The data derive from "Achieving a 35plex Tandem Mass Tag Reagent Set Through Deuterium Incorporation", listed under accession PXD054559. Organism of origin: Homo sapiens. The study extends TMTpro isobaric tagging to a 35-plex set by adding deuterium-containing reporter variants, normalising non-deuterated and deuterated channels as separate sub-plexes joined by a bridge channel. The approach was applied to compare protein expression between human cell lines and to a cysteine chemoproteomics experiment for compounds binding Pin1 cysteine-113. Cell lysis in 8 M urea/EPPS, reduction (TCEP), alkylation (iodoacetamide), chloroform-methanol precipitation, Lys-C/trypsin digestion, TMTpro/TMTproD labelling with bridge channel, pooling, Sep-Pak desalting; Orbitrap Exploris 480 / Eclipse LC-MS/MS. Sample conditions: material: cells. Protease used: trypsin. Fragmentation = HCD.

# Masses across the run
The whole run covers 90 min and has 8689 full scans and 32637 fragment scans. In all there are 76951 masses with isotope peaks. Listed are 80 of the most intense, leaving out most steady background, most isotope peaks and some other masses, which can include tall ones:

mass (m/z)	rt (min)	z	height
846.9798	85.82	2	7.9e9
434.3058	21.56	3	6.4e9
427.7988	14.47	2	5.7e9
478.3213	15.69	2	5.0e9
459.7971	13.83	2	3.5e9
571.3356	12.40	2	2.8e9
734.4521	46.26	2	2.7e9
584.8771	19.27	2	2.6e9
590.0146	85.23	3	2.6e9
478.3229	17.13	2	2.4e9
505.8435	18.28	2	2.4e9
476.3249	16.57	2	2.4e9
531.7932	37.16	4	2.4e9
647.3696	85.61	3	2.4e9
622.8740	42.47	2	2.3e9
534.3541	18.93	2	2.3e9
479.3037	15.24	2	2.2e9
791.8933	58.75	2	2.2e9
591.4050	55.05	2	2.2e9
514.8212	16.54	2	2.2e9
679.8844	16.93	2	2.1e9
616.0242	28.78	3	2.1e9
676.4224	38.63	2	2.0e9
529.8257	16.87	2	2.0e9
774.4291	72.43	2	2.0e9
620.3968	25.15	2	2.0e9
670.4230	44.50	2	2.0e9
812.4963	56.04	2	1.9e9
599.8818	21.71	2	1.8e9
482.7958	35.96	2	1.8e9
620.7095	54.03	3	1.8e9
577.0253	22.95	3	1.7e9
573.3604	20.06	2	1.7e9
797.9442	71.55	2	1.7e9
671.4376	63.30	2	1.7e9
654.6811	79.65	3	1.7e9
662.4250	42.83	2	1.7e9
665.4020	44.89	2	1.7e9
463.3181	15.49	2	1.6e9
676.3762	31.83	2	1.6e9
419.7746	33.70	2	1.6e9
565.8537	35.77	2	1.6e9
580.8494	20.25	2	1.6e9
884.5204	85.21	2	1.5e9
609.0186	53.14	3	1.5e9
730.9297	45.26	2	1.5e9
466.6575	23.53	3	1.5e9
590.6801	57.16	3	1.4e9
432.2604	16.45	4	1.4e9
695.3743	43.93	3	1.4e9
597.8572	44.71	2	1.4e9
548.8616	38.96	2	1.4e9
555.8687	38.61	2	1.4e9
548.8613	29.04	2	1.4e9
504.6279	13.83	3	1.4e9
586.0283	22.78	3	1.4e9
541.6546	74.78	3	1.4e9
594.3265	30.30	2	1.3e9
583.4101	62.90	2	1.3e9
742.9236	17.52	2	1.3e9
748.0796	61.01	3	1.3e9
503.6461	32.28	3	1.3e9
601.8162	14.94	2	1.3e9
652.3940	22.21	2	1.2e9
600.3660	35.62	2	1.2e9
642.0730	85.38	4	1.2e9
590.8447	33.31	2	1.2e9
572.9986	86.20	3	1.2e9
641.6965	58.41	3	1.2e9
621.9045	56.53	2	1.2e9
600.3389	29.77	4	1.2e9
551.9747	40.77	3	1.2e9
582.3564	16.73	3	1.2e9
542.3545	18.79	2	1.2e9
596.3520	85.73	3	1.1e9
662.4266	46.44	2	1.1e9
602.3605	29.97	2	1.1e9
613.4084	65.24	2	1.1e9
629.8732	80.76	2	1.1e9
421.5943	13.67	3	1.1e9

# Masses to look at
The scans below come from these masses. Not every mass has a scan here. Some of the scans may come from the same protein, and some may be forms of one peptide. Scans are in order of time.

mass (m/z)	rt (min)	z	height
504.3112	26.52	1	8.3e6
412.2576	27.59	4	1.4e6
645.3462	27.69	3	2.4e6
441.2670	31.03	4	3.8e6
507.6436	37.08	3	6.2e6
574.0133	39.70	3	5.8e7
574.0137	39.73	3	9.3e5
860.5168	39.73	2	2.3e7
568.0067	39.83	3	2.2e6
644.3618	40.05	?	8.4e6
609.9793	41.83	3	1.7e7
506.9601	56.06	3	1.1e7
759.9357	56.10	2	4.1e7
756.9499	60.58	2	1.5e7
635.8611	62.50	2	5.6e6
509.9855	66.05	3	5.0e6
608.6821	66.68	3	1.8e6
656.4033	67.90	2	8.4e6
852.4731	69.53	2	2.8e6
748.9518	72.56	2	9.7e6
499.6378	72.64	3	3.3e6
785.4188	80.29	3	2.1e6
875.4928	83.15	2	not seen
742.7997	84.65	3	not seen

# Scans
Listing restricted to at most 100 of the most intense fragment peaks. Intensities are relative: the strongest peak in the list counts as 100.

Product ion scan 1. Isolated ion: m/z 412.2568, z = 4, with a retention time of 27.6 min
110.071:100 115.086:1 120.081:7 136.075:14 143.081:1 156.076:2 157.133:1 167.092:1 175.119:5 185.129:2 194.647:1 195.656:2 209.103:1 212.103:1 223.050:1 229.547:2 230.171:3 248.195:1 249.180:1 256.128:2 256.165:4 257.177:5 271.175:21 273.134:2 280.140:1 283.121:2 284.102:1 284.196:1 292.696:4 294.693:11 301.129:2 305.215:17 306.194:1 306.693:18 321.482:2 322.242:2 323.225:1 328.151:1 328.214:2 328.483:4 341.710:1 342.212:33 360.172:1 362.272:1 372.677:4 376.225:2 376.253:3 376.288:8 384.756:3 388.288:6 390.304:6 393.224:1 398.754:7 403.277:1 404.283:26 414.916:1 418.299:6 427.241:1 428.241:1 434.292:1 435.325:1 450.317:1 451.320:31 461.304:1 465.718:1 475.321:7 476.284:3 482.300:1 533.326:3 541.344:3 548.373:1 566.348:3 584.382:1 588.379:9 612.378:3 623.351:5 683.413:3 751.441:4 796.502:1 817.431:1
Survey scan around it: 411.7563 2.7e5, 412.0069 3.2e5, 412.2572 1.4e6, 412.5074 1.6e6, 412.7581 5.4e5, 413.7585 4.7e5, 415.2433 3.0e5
Likeliest peptide: (tmtpro)-VHAALVYHK(tmtpro) (prob. 0.99)
Annotated peaks:
  110.071 imm(H)
  342.212 b(4)++
  451.320 y(1)
  404.283 b(1)
  271.175 b(2)++
  306.693 b(3)++
  305.215 tag ion
  136.075 imm(Y)
  294.693 y(2)++
  588.379 y(2)
  376.288 a(1)
  398.754 b(5)++
  751.441 y(3)
  256.165 int AAL
  683.413 b(4)
  541.344 b(2)
  612.378 b(3)
  376.225 y(3)++
  185.129 int AL
  301.129 int YH
  273.134 int YH-CO
  157.133 int AL-CO
  143.081 int AA
  796.502 b(5)
  584.382 a(3)
  393.224 int HAAL
  115.086 int AA-CO
  284.196 int ALV
  434.292 y(1)-NH3
  209.103 int HA
  482.300 y(5)++
  280.140 int HAA
  414.916 y(8)+++

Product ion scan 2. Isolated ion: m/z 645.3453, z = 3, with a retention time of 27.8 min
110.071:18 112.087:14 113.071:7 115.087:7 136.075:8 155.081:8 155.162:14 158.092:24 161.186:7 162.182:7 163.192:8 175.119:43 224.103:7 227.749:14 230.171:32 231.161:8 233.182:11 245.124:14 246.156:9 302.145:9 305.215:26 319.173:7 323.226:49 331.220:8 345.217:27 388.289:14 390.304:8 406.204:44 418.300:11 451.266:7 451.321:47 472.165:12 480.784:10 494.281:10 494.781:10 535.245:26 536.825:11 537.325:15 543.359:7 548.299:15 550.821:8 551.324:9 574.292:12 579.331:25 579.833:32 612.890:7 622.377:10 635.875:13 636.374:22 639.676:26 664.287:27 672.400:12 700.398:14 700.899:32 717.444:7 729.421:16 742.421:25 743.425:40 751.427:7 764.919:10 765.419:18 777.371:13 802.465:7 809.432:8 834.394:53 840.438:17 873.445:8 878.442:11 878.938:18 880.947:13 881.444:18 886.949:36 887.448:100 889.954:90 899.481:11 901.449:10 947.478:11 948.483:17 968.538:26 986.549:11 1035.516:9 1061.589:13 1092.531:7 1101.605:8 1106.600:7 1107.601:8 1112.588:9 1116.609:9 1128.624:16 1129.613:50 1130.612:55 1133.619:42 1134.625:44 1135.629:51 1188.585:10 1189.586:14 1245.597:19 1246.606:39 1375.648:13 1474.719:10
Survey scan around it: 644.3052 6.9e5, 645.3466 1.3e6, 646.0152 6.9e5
Likeliest peptide: (tmtpro)-RVEGPGSLGLEESGSR (prob. 0.99)
Annotated peaks:
  834.394 y(8)
  406.204 y(4)
  175.119 y(1)
  579.833 b(9)++ isotope
  345.217 b(3)++
  664.287 y(6)
  639.676 p-NH3+++
  535.245 y(5)
  305.215 tag ion
  579.331 b(9)++
  158.092 y(1)-NH3
  1245.597 y(13)
  765.419 b(12)++ isotope
  729.421 b(4)-NH3
  112.087 imm(R-NH3)
  700.398 b(11)++
  1189.586 y(12) isotope
  245.124 y(2)-NH3
  777.371 y(7)
  635.875 b(10)++
  672.400 b(3)-NH3
  947.478 y(9)
  494.781 b(7)++ isotope
  494.281 b(7)++
  1188.585 y(12)
  764.919 b(12)++
  302.145 y(3)-NH3
  551.324 b(8)++ isotope
  550.821 b(8)++
  231.161 b(1)++
  319.173 y(3)
  543.359 b(2)-NH3

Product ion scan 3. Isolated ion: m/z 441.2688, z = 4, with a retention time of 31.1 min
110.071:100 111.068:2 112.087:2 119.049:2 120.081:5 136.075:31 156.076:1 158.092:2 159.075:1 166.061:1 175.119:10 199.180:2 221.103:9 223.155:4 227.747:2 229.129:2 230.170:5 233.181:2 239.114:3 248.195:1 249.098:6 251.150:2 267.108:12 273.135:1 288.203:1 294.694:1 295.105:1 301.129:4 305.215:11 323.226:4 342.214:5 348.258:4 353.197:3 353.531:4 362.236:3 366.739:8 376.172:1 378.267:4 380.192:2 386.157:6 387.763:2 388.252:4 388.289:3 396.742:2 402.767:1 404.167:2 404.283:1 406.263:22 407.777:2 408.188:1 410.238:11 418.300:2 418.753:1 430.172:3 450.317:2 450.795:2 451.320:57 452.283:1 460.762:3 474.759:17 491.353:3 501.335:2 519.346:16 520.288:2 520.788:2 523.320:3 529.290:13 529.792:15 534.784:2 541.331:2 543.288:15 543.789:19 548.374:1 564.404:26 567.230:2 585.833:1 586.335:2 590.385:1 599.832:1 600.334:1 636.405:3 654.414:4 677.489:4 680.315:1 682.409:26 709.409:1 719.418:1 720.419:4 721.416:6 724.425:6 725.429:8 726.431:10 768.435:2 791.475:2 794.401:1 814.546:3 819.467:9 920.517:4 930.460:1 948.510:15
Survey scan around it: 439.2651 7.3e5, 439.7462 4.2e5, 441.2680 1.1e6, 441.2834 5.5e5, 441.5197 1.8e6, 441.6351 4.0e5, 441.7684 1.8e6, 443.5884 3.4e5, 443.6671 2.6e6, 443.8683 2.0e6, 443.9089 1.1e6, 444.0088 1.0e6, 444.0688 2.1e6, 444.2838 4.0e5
Likeliest peptide: (tmtpro)-TLYHEHIIK(tmtpro) (prob. 0.99)
Annotated peaks:
  110.071 imm(H)
  451.320 y(1)
  136.075 imm(Y)
  564.404 y(2)
  682.409 b(3)
  406.263 b(1)
  543.789 b(6)++ isotope
  474.759 b(5)++
  519.346 b(2)
  543.288 b(6)++
  948.510 b(5)
  267.108 int HE
  305.215 tag ion
  410.238 b(4)++
  819.467 b(4)
  249.098 int HE-H2O
  386.157 int HEH-H2O
  223.155 int HI-CO
  301.129 int YH
  654.414 a(3)
  378.267 a(1)
  677.489 y(3)
  920.517 a(5)
  239.114 int HE-CO
  430.172 int YHE
  491.353 a(2)
  814.546 y(4)
  791.475 a(4)
  251.150 int HI
  501.335 b(2)-H2O
  407.777 y(4)++
  380.192 int EHI
  404.167 int HEH
  567.230 int YHEH
  600.334 b(7)++ isotope
  599.832 b(7)++
  273.135 int YH-CO

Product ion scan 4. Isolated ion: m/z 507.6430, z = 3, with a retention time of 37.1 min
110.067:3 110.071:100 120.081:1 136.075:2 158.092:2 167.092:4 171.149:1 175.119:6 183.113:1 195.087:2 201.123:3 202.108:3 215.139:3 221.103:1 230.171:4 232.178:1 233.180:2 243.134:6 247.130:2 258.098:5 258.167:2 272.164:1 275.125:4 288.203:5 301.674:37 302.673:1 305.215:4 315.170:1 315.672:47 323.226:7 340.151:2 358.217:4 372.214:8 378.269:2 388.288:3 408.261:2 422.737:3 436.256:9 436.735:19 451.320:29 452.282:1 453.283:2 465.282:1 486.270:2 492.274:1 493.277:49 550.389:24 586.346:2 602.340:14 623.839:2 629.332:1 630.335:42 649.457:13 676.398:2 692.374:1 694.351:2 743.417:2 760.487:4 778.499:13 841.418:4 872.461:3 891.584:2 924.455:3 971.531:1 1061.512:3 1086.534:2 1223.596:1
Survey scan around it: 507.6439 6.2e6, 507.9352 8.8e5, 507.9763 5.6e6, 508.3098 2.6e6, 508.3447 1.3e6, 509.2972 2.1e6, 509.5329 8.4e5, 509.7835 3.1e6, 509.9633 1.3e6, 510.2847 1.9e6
Likeliest peptide: (tmtpro)-MGHIEVVK(tmtpro) (prob. 0.99)
Annotated peaks:
  110.071 imm(H)
  493.277 b(2)
  315.672 b(3)++
  630.335 b(3)
  451.320 y(1)
  550.389 y(2)
  436.735 b(5)++
  602.340 a(3)
  649.457 y(3)
  778.499 y(4)
  436.256 b(1)
  372.214 b(4)++
  243.134 int IE
  305.215 tag ion
  167.092 int GH-CO
  760.487 y(4)-H2O
  215.139 int IE-CO
  872.461 b(5)
  486.270 b(6)++
  743.417 b(4)
  891.584 y(5)
  408.261 a(1)
  195.087 int GH
  971.531 b(6)
  465.282 a(2)

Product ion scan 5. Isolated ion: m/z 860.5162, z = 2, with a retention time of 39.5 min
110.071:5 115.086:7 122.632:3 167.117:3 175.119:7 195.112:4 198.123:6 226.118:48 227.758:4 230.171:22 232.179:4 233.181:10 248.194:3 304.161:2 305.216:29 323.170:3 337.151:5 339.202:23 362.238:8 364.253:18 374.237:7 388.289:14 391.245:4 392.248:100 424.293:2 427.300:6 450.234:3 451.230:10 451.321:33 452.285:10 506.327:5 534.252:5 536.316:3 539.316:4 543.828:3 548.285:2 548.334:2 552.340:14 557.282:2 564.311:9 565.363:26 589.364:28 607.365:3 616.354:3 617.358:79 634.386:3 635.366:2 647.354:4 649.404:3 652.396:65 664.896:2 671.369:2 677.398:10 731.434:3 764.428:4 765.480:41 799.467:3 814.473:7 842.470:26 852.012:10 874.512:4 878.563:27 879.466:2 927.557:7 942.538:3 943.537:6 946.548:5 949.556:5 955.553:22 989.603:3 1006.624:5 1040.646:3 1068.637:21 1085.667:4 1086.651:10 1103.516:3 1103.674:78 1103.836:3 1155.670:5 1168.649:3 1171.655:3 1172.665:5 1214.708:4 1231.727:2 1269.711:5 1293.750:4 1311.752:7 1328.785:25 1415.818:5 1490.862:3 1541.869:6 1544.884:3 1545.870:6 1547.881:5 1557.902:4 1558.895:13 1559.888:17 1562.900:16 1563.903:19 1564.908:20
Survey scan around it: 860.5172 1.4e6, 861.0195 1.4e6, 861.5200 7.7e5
Likeliest peptide: (tmtpro)-SPQPQLLSNK(tmtpro) (prob. 0.99)
Annotated peaks:
  392.248 b(1)
  617.358 b(3)
  1103.674 y(7)
  652.396 y(3)
  226.118 int PQ
  765.480 y(4)
  451.321 y(1)
  305.216 tag ion
  589.364 a(3)
  878.563 y(5)
  842.470 b(5)
  565.363 y(2)
  1328.785 y(9)
  339.202 int PQL
  955.553 b(6)
  1068.637 b(7)
  364.253 a(1)
  552.340 y(7)++
  451.230 int PQPQ
  1086.651 y(7)-NH3
  452.285 int PQLL
  677.398 int PQPQLL
  564.311 int PQPQL
  927.557 a(6)
  814.473 a(5)
  1311.752 y(9)-NH3
  198.123 int PQ-CO
  1269.711 b(9)
  1155.670 b(8)
  1006.624 y(6)
  1085.667 y(7)-H2O
  1214.708 y(8)-NH3
  539.316 int PQLLS
  607.365 y(8)-H2O++
  323.170 int PQP
  989.603 y(6)-NH3
  543.828 y(7)-NH3++
  1040.646 a(7)
  634.386 y(3)-H2O
  548.334 y(2)-NH3
  635.366 y(3)-NH3
  664.896 y(9)++
  1231.727 y(8)

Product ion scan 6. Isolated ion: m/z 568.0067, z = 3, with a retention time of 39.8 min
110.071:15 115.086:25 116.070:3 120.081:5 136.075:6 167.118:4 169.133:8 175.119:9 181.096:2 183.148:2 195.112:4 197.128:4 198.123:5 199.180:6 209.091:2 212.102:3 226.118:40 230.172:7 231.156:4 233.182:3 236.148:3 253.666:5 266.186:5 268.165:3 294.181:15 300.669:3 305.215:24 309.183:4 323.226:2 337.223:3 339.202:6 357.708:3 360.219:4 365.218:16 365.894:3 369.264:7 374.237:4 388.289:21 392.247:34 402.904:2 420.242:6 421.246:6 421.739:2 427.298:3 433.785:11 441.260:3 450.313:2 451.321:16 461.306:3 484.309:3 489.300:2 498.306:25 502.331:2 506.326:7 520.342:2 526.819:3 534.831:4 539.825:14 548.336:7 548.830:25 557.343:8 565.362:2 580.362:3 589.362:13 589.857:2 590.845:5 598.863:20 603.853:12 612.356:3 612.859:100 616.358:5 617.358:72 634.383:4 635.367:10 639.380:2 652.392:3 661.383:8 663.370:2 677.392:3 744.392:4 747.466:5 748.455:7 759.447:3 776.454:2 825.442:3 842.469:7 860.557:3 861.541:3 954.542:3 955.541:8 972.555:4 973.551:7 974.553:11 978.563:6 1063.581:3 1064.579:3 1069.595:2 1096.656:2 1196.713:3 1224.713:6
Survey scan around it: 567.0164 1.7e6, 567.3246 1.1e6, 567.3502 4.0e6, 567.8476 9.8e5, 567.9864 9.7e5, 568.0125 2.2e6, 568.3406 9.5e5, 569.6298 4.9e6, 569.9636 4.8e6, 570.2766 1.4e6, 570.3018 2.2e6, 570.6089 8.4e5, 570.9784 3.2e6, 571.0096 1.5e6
Likeliest peptide: (tmtpro)-SPQPQLLS(-h2o)NK(tmtpro) (prob. 0.30)
Annotated peaks:
  617.358 b(3)
  392.247 b(1)
  305.215 tag ion
  451.321 y(1)
  589.362 a(3)
  955.541 b(6)
  842.469 b(5)
  548.336 y(2)-NH3
  339.202 int PQL
  747.466 y(4)
  534.831 y(7)-NH3++
  374.237 y(4)++
  309.183 y(3)-NH3++
  634.383 y(3)
  461.306 a(2)
  825.442 b(5)-NH3
  860.557 y(5)
  1196.713 y(8)-NH3
  565.362 y(2)
  489.300 b(2)

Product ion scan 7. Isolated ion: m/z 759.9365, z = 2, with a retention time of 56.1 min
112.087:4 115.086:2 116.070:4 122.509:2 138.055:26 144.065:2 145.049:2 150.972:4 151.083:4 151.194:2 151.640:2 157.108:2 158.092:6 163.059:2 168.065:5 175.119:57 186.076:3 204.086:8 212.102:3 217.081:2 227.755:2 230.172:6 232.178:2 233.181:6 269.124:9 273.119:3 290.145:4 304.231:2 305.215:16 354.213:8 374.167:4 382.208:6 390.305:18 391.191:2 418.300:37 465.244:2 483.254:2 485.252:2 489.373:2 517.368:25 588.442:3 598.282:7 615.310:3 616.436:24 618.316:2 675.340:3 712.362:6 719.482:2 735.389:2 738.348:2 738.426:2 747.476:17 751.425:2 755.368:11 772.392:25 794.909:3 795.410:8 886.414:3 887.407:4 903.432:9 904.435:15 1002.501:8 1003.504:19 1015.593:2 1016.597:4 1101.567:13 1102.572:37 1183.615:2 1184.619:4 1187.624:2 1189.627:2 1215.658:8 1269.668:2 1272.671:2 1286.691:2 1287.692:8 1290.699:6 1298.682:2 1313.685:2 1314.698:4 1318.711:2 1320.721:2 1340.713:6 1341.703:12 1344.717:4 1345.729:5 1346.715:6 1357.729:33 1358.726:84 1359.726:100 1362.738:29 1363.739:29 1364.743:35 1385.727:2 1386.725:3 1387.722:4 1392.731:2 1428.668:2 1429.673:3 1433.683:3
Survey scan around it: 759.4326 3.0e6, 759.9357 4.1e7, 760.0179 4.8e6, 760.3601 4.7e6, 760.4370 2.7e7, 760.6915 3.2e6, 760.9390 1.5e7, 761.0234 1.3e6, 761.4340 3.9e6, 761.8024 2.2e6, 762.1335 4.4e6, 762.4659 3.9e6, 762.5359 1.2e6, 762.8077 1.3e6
Likeliest peptide: (tmtpro)-IVVMPGGGITDR (prob. 0.99)
Annotated peaks:
  175.119 y(1)
  418.300 b(1)
  772.392 y(8)
  517.368 b(2)
  616.436 b(3)
  390.305 a(1)
  747.476 b(4)
  305.215 tag ion
  1101.567 y(11)
  755.368 y(8)-NH3
  903.432 y(9)
  269.124 int PGGG
  1002.501 y(10)
  382.208 int PGGGI
  158.092 y(1)-NH3
  374.167 y(3)-NH3
  290.145 y(2)
  112.087 imm(R-NH3)
  212.102 int PGG
  886.414 y(9)-NH3
  588.442 a(3)
  675.340 y(7)
  273.119 y(2)-NH3
  391.191 y(3)
  618.316 y(6)
  751.425 p-NH3++
  489.373 a(2)
  1015.593 b(8)
  719.482 a(4)
  157.108 y(1)-H2O
  483.254 int PGGGIT

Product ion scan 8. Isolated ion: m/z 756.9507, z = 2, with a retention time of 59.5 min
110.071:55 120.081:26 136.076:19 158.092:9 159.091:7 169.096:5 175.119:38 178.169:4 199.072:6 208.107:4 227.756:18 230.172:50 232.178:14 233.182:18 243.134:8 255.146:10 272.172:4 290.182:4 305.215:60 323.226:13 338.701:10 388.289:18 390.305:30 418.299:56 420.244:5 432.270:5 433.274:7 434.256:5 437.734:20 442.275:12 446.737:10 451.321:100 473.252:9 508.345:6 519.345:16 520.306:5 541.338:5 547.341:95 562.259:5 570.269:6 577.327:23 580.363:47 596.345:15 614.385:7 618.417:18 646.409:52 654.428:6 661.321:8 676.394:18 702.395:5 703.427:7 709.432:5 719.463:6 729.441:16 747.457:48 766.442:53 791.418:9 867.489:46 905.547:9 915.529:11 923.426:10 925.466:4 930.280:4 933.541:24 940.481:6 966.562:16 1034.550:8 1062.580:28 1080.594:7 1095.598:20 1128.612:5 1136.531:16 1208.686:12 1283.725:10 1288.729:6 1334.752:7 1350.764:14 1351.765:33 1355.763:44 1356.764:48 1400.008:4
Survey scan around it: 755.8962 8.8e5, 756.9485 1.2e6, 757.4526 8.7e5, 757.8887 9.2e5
Likeliest peptide: (tmtpro)-LEVTWEK(tmtpro) (prob. 0.99)
Annotated peaks:
  451.321 y(1)
  547.341 b(2)
  305.215 tag ion
  418.299 b(1)
  766.442 y(3)
  646.409 b(3)
  747.457 b(4)
  580.363 y(2)
  867.489 y(4)
  390.305 a(1)
  1062.580 b(6)
  933.541 b(5)
  1095.598 y(6)
  618.417 a(3)
  966.562 y(5)
  729.441 b(4)-H2O
  519.345 a(2)
  915.529 b(5)-H2O
  905.547 a(5)
  159.091 imm(W)
  719.463 a(4)
Likely also present: (tmtpro)-GTGGVDTAAVGGVFDVSNADR/3 at m/z 757.05, with y(1) 175.119, b(3) 520.306, y(5) 562.259, b(4) 577.327, b(5) 676.394, b(6) 791.418, y(8) 923.426, b(9) 1034.550, y(11) 1136.531

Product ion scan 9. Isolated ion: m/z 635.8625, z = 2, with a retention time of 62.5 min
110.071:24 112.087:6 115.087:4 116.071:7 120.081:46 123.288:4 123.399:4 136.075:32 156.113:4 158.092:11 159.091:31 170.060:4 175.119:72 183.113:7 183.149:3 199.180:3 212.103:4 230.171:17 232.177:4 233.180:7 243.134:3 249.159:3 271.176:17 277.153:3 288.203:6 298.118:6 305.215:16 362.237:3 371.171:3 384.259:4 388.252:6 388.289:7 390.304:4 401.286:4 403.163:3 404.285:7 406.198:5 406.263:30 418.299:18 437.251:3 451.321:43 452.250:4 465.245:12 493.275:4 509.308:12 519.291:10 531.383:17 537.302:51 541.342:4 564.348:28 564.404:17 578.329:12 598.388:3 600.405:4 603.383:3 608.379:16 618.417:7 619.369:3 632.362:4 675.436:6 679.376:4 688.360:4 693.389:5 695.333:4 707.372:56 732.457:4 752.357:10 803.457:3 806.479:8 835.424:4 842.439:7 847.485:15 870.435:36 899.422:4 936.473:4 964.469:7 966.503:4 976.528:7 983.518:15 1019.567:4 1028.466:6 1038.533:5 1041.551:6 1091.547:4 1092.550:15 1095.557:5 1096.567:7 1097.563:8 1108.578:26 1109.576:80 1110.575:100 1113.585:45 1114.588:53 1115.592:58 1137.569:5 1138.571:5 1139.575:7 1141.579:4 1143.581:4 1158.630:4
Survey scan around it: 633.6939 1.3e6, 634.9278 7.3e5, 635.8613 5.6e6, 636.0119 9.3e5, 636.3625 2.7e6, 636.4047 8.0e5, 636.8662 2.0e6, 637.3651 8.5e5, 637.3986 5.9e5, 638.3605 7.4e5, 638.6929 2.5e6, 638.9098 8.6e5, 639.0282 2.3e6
Likeliest peptide: (tmtpro)-C(cam)LEYLLR (prob. 0.99)
Annotated peaks:
  175.119 y(1)
  707.372 b(3)
  870.435 b(4)
  136.075 imm(Y)
  564.348 y(4)
  271.176 y(2)-NH3
  305.215 tag ion
  983.518 b(5)
  465.245 b(1)
  578.329 b(2)
  158.092 y(1)-NH3
  806.479 y(6)
  842.439 a(4)
  112.087 imm(R-NH3)
  288.203 y(2)
  406.198 int LEY
  693.389 y(5)
  401.286 y(3)
  679.376 a(3)
  384.259 y(3)-NH3
  437.251 a(1)

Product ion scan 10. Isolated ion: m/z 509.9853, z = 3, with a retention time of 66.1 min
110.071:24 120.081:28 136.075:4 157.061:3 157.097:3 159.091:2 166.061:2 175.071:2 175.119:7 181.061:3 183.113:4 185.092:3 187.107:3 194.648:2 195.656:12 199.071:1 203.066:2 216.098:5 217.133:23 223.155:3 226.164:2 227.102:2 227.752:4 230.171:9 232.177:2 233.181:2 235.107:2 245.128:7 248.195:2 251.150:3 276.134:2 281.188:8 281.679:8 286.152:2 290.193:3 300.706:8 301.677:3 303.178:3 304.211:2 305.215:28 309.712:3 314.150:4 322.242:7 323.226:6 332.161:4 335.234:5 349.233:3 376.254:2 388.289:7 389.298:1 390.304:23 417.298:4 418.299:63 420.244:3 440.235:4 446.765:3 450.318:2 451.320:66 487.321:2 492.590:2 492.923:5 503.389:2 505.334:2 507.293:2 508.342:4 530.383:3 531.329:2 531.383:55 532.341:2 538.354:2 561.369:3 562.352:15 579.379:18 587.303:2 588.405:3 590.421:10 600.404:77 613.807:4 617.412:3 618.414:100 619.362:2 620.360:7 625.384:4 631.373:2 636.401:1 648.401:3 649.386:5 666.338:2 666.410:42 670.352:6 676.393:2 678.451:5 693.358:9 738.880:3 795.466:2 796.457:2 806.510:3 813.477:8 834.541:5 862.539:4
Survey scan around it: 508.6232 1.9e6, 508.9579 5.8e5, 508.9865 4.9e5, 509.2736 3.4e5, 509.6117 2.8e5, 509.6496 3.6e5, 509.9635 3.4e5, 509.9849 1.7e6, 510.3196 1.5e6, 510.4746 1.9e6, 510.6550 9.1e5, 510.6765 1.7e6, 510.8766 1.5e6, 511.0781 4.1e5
Likeliest peptide: (tmtpro)-ILSPFSQK(tmtpro) (prob. 0.99)
Annotated peaks:
  618.414 b(3)
  600.404 b(3)-H2O
  451.320 y(1)
  418.299 b(1)
  531.383 b(2)
  666.410 y(3)
  305.215 tag ion
  120.081 imm(F)
  390.304 a(1)
  217.133 int PF-CO
  579.379 y(2)
  562.352 y(2)-NH3
  590.421 a(3)
  813.477 y(4)
  281.679 y(2)-NH3++
  245.128 int PF
  216.098 int SQ
  649.386 y(3)-NH3
  834.541 a(5)
  332.161 int SPF
  314.150 int SPF-H2O
  862.539 b(5)
  561.369 y(2)-H2O
  157.097 int SP-CO
  648.401 y(3)-H2O
  290.193 y(2)++
  446.765 y(5)-H2O++
  185.092 int SP
  503.389 a(2)
  235.107 int FS
  226.164 y(1)++
  795.466 y(4)-H2O
  796.457 y(4)-NH3

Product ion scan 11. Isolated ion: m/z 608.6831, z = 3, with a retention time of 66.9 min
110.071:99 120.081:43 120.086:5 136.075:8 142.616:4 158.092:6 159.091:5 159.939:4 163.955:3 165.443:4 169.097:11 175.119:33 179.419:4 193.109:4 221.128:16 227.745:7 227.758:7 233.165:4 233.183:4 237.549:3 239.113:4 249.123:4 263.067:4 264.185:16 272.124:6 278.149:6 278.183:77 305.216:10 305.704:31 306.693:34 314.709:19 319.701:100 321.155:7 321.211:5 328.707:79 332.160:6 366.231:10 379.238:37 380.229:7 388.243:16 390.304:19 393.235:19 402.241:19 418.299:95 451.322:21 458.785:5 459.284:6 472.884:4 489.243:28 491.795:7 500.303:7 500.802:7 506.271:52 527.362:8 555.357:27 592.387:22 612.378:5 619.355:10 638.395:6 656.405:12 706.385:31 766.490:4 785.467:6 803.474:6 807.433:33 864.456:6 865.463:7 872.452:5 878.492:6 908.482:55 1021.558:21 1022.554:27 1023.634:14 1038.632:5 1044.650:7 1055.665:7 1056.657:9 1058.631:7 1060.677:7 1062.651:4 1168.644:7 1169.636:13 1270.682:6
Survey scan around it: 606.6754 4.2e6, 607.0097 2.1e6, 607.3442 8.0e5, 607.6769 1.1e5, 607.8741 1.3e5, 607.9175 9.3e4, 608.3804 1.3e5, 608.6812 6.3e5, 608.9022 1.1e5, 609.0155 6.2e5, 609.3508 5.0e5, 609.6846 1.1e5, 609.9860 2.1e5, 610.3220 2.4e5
Likeliest peptide: (tmtpro)-LHTFLTTSLPAYR (prob. 0.99)
Annotated peaks:
  319.701 b(3)-H2O++
  110.071 imm(H)
  418.299 b(1)
  328.707 b(3)++
  278.183 b(2)++
  908.482 y(8)
  506.271 y(4)
  120.081 imm(F)
  807.433 y(7)
  175.119 y(1)
  706.385 y(6)
  489.243 y(4)-NH3
  555.357 b(2)
  1022.554 y(9) isotope
  1021.558 y(9)
  402.241 b(4)++
  390.304 a(1)
  393.235 b(4)-H2O++
  221.128 int TF-CO
  656.405 b(3)
  169.097 int PA
  305.216 tag ion
  619.355 y(5)
  136.075 imm(Y)
  527.362 a(2)
  500.802 b(6)-H2O++ isotope
  1168.644 y(10)
  321.155 y(2)-NH3
  500.303 b(6)-H2O++
  638.395 b(3)-H2O
  332.160 int PAY
  803.474 b(4)
  158.092 y(1)-NH3
  785.467 b(4)-H2O
  458.785 b(5)++
  239.113 int HT
  249.123 int TF

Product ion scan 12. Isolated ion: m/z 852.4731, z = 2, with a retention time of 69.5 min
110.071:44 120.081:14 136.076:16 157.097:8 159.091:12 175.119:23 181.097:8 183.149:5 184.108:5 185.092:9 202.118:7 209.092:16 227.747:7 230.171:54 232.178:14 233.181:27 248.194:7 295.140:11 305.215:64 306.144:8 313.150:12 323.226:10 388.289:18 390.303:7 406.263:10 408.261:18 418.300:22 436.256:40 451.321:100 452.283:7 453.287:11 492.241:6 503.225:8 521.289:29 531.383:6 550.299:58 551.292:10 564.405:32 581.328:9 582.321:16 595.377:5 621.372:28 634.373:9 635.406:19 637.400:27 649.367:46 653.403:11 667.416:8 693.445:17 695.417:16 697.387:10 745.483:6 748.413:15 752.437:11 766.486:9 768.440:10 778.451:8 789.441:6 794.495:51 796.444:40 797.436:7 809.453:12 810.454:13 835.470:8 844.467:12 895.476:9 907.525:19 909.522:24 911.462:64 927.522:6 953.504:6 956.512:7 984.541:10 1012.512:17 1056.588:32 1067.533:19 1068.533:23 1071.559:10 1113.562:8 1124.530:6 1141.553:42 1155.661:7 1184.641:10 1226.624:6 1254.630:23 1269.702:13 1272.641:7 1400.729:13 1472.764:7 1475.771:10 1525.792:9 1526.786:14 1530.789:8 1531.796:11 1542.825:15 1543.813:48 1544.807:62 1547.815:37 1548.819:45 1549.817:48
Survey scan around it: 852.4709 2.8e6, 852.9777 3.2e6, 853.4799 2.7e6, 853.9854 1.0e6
Likeliest peptide: (tmtpro)-TDLNFGDWK(tmtpro) (prob. 0.90)
Annotated peaks:
  451.321 y(1)
  305.215 tag ion
  521.289 b(2)
  637.400 y(2)
  1068.533 b(7) isotope
  1067.533 b(7)
  748.413 b(4)
  120.081 imm(F)
  810.454 y(4) isotope
  809.453 y(4)
  159.091 imm(W)
  752.437 y(3)
  406.263 b(1)
  895.476 b(5)
  634.373 b(3)
  956.512 y(5)
Likely also present: (tmtpro)-IIVDTYGGWGAHGGGAFSGK(tmtpro)/3 at m/z 853.46, with b(2) 531.383, y(3) 595.377, b(4) 745.483, y(7) 927.522, y(8) 984.541

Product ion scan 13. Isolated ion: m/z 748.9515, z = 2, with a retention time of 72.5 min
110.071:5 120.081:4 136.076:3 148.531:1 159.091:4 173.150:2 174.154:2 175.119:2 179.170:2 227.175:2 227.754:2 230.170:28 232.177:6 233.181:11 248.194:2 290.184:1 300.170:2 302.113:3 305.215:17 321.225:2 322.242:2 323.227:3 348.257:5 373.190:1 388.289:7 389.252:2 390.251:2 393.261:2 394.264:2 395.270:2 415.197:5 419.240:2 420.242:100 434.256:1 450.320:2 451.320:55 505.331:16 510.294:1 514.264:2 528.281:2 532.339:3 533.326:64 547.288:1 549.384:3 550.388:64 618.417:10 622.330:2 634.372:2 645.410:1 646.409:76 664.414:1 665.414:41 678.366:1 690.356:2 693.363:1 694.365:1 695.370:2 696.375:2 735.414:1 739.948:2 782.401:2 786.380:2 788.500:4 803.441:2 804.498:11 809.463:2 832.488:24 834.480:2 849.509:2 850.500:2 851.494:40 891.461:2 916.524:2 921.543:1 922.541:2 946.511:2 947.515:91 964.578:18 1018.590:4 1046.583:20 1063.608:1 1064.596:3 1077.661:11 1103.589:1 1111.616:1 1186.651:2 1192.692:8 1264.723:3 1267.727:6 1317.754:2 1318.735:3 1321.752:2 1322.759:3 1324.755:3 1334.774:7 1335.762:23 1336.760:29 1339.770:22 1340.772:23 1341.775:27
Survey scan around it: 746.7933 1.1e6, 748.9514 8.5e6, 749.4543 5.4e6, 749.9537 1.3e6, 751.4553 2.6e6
Likeliest peptide: (tmtpro)-DILWDVK(tmtpro) (prob. 0.99)
Annotated peaks:
  420.242 b(1)
  947.515 b(5)
  646.409 b(3)
  550.388 y(2)
  533.326 b(2)
  451.320 y(1)
  665.414 y(3)
  851.494 y(4)
  832.488 b(4)
  1046.583 b(6)
  964.578 y(5)
  305.215 tag ion
  505.331 a(2)
  804.498 a(4)
  1077.661 y(6)
  618.417 a(3)
  415.197 int LWD
  159.091 imm(W)
  1018.590 a(6)
  302.113 int WD
  528.281 int ILWD
  739.948 p-H2O++
  227.175 int IL
  300.170 int LW
  514.264 int LWDV

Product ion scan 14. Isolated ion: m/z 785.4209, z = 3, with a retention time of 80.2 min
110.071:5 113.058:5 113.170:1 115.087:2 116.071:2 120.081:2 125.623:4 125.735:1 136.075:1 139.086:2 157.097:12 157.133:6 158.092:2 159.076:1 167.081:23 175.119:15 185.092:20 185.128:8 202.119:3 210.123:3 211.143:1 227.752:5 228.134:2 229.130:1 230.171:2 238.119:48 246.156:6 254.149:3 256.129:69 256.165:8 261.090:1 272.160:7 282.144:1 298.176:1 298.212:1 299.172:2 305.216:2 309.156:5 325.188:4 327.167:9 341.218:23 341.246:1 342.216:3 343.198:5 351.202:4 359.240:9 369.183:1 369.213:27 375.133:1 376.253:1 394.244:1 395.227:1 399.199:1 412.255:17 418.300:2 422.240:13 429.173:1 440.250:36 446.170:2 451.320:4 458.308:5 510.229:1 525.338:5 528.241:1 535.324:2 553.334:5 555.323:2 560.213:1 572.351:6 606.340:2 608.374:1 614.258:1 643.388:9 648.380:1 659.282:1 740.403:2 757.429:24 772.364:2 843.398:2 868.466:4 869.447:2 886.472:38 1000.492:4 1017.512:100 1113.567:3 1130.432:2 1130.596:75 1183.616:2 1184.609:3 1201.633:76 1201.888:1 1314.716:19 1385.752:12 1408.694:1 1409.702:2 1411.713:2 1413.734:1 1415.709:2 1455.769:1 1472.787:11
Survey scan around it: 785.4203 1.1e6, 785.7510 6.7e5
Likeliest peptide: not identified

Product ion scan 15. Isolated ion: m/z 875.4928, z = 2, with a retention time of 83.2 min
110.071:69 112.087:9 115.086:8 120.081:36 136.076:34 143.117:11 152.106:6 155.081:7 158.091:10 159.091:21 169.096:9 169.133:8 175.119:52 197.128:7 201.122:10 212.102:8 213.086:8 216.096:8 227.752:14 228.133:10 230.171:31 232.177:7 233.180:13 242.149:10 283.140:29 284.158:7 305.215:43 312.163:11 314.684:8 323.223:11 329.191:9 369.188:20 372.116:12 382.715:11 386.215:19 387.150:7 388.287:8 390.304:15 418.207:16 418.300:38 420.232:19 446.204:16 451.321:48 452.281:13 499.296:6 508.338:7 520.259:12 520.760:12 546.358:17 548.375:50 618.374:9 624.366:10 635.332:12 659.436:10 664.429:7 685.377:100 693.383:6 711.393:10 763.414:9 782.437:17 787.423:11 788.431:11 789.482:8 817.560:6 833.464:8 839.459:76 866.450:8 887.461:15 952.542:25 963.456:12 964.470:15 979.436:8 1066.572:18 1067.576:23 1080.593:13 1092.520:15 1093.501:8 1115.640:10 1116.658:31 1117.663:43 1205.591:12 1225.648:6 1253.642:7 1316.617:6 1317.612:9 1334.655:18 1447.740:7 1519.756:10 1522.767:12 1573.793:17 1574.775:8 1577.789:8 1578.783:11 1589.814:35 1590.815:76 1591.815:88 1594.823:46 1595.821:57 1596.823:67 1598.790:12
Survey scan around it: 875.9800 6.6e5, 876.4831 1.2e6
Likeliest peptide: no reliable match

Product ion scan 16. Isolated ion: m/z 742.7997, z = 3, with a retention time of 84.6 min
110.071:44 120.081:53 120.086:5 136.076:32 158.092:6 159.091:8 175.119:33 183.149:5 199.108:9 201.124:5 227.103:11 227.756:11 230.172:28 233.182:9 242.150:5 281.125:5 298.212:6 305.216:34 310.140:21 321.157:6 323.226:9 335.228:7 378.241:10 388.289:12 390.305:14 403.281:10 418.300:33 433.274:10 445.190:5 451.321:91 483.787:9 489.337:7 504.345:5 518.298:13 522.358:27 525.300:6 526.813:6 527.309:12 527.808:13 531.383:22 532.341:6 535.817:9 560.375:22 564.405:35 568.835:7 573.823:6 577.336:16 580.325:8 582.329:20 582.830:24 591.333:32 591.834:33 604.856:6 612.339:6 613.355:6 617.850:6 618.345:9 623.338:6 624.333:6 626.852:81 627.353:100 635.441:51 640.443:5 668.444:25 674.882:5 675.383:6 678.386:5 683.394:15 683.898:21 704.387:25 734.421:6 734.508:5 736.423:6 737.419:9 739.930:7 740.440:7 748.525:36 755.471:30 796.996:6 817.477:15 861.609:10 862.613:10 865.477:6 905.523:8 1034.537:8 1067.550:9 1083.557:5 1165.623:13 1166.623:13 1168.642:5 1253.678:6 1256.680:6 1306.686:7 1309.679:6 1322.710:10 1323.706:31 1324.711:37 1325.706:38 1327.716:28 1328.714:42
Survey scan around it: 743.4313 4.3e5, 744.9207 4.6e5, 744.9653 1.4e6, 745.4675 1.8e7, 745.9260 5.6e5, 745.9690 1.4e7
Likeliest peptide: (tmtpro)-ILHSPNSQALILALK(tmtpro) (prob. 0.99)
Annotated peaks:
  627.353 b(9)++ isotope
  451.321 y(1)
  626.852 b(9)++
  635.441 y(3)
  110.071 imm(H)
  748.525 y(4)
  564.405 y(2)
  305.216 tag ion
  418.300 b(1)
  591.834 b(8)++ isotope
  591.333 b(8)++
  755.471 b(4)
  668.444 b(3)
  582.830 b(8)-NH3++
  531.383 b(2)
  683.898 b(10)++ isotope
  582.329 b(8)-H2O++
  683.394 b(10)++
  390.305 a(1)
  518.298 b(7)-H2O++
  527.808 b(7)++ isotope
  527.309 b(7)++
  378.241 b(4)++
  862.613 y(5) isotope
  861.609 y(5)
  483.787 b(6)++
  618.345 b(9)-NH3++
  739.930 b(11)++
  298.212 int ALI
  617.850 b(9)-H2O++
  675.383 b(10)-NH3++ isotope
  674.882 b(10)-NH3++
  640.443 a(3)

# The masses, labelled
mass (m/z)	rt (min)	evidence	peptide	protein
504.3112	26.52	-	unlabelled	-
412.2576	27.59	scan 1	(tmtpro)-VHAALVYHK(tmtpro)	PPP1R8
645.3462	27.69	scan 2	(tmtpro)-RVEGPGSLGLEESGSR	PPP1R8
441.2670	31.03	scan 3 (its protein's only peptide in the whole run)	(tmtpro)-TLYHEHIIK(tmtpro)	TYK2 (rests on one peptide)
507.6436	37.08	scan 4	(tmtpro)-MGHIEVVK(tmtpro)	ANKRD28
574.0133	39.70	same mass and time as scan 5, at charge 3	(tmtpro)-SPQPQLLSNK(tmtpro)	LARS2
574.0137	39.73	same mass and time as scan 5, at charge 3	(tmtpro)-SPQPQLLSNK(tmtpro)	LARS2
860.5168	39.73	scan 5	(tmtpro)-SPQPQLLSNK(tmtpro)	LARS2
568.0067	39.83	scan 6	(tmtpro)-SPQPQLLS(-h2o)NK(tmtpro) (only a guess)	LARS2, if the peptide is right
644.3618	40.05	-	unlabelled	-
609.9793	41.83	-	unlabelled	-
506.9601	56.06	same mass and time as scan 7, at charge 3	(tmtpro)-IVVMPGGGITDR	CUTC
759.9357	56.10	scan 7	(tmtpro)-IVVMPGGGITDR	CUTC
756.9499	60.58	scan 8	(tmtpro)-LEVTWEK(tmtpro)	LARS2
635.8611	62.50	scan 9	(tmtpro)-C(cam)LEYLLR	ANKRD28
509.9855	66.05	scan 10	(tmtpro)-ILSPFSQK(tmtpro)	DMXL1
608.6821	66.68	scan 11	(tmtpro)-LHTFLTTSLPAYR	DMXL1
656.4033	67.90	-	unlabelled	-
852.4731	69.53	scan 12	(tmtpro)-TDLNFGDWK(tmtpro)	DMXL1
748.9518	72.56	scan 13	(tmtpro)-DILWDVK(tmtpro)	LARS2
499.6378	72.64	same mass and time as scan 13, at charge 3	(tmtpro)-DILWDVK(tmtpro)	LARS2
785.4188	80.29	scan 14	unlabelled	-
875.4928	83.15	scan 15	unlabelled	-
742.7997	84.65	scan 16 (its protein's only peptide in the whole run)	(tmtpro)-ILHSPNSQALILALK(tmtpro)	CEP57L1 (rests on one peptide)

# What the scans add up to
- Scans 1 and 2: 2 peptides of Nuclear inhibitor of protein phosphatase 1 (PPP1R8, Q12972). These scans cover residues 70-78 and 237-252 of its 351 residues.
- Scans 4 and 9: 2 peptides of Serine/threonine-protein phosphatase 6 regulatory ankyrin repeat subunit A (ANKRD28, O15084). These scans cover residues 183-190 and 487-493 of its 1053 residues.
- Scans 5, 8 and 13: 3 peptides of Leucine--tRNA ligase, mitochondrial (LARS2, Q15031). These scans cover residues 633-639, 675-681 and 711-720 of its 903 residues. Scan 6 may belong here too.
- Scans 10, 11 and 12: 3 peptides of DmX-like protein 1 (DMXL1, Q9Y485). These scans cover residues 152-160, 922-929 and 1549-1561 of its 3027 residues.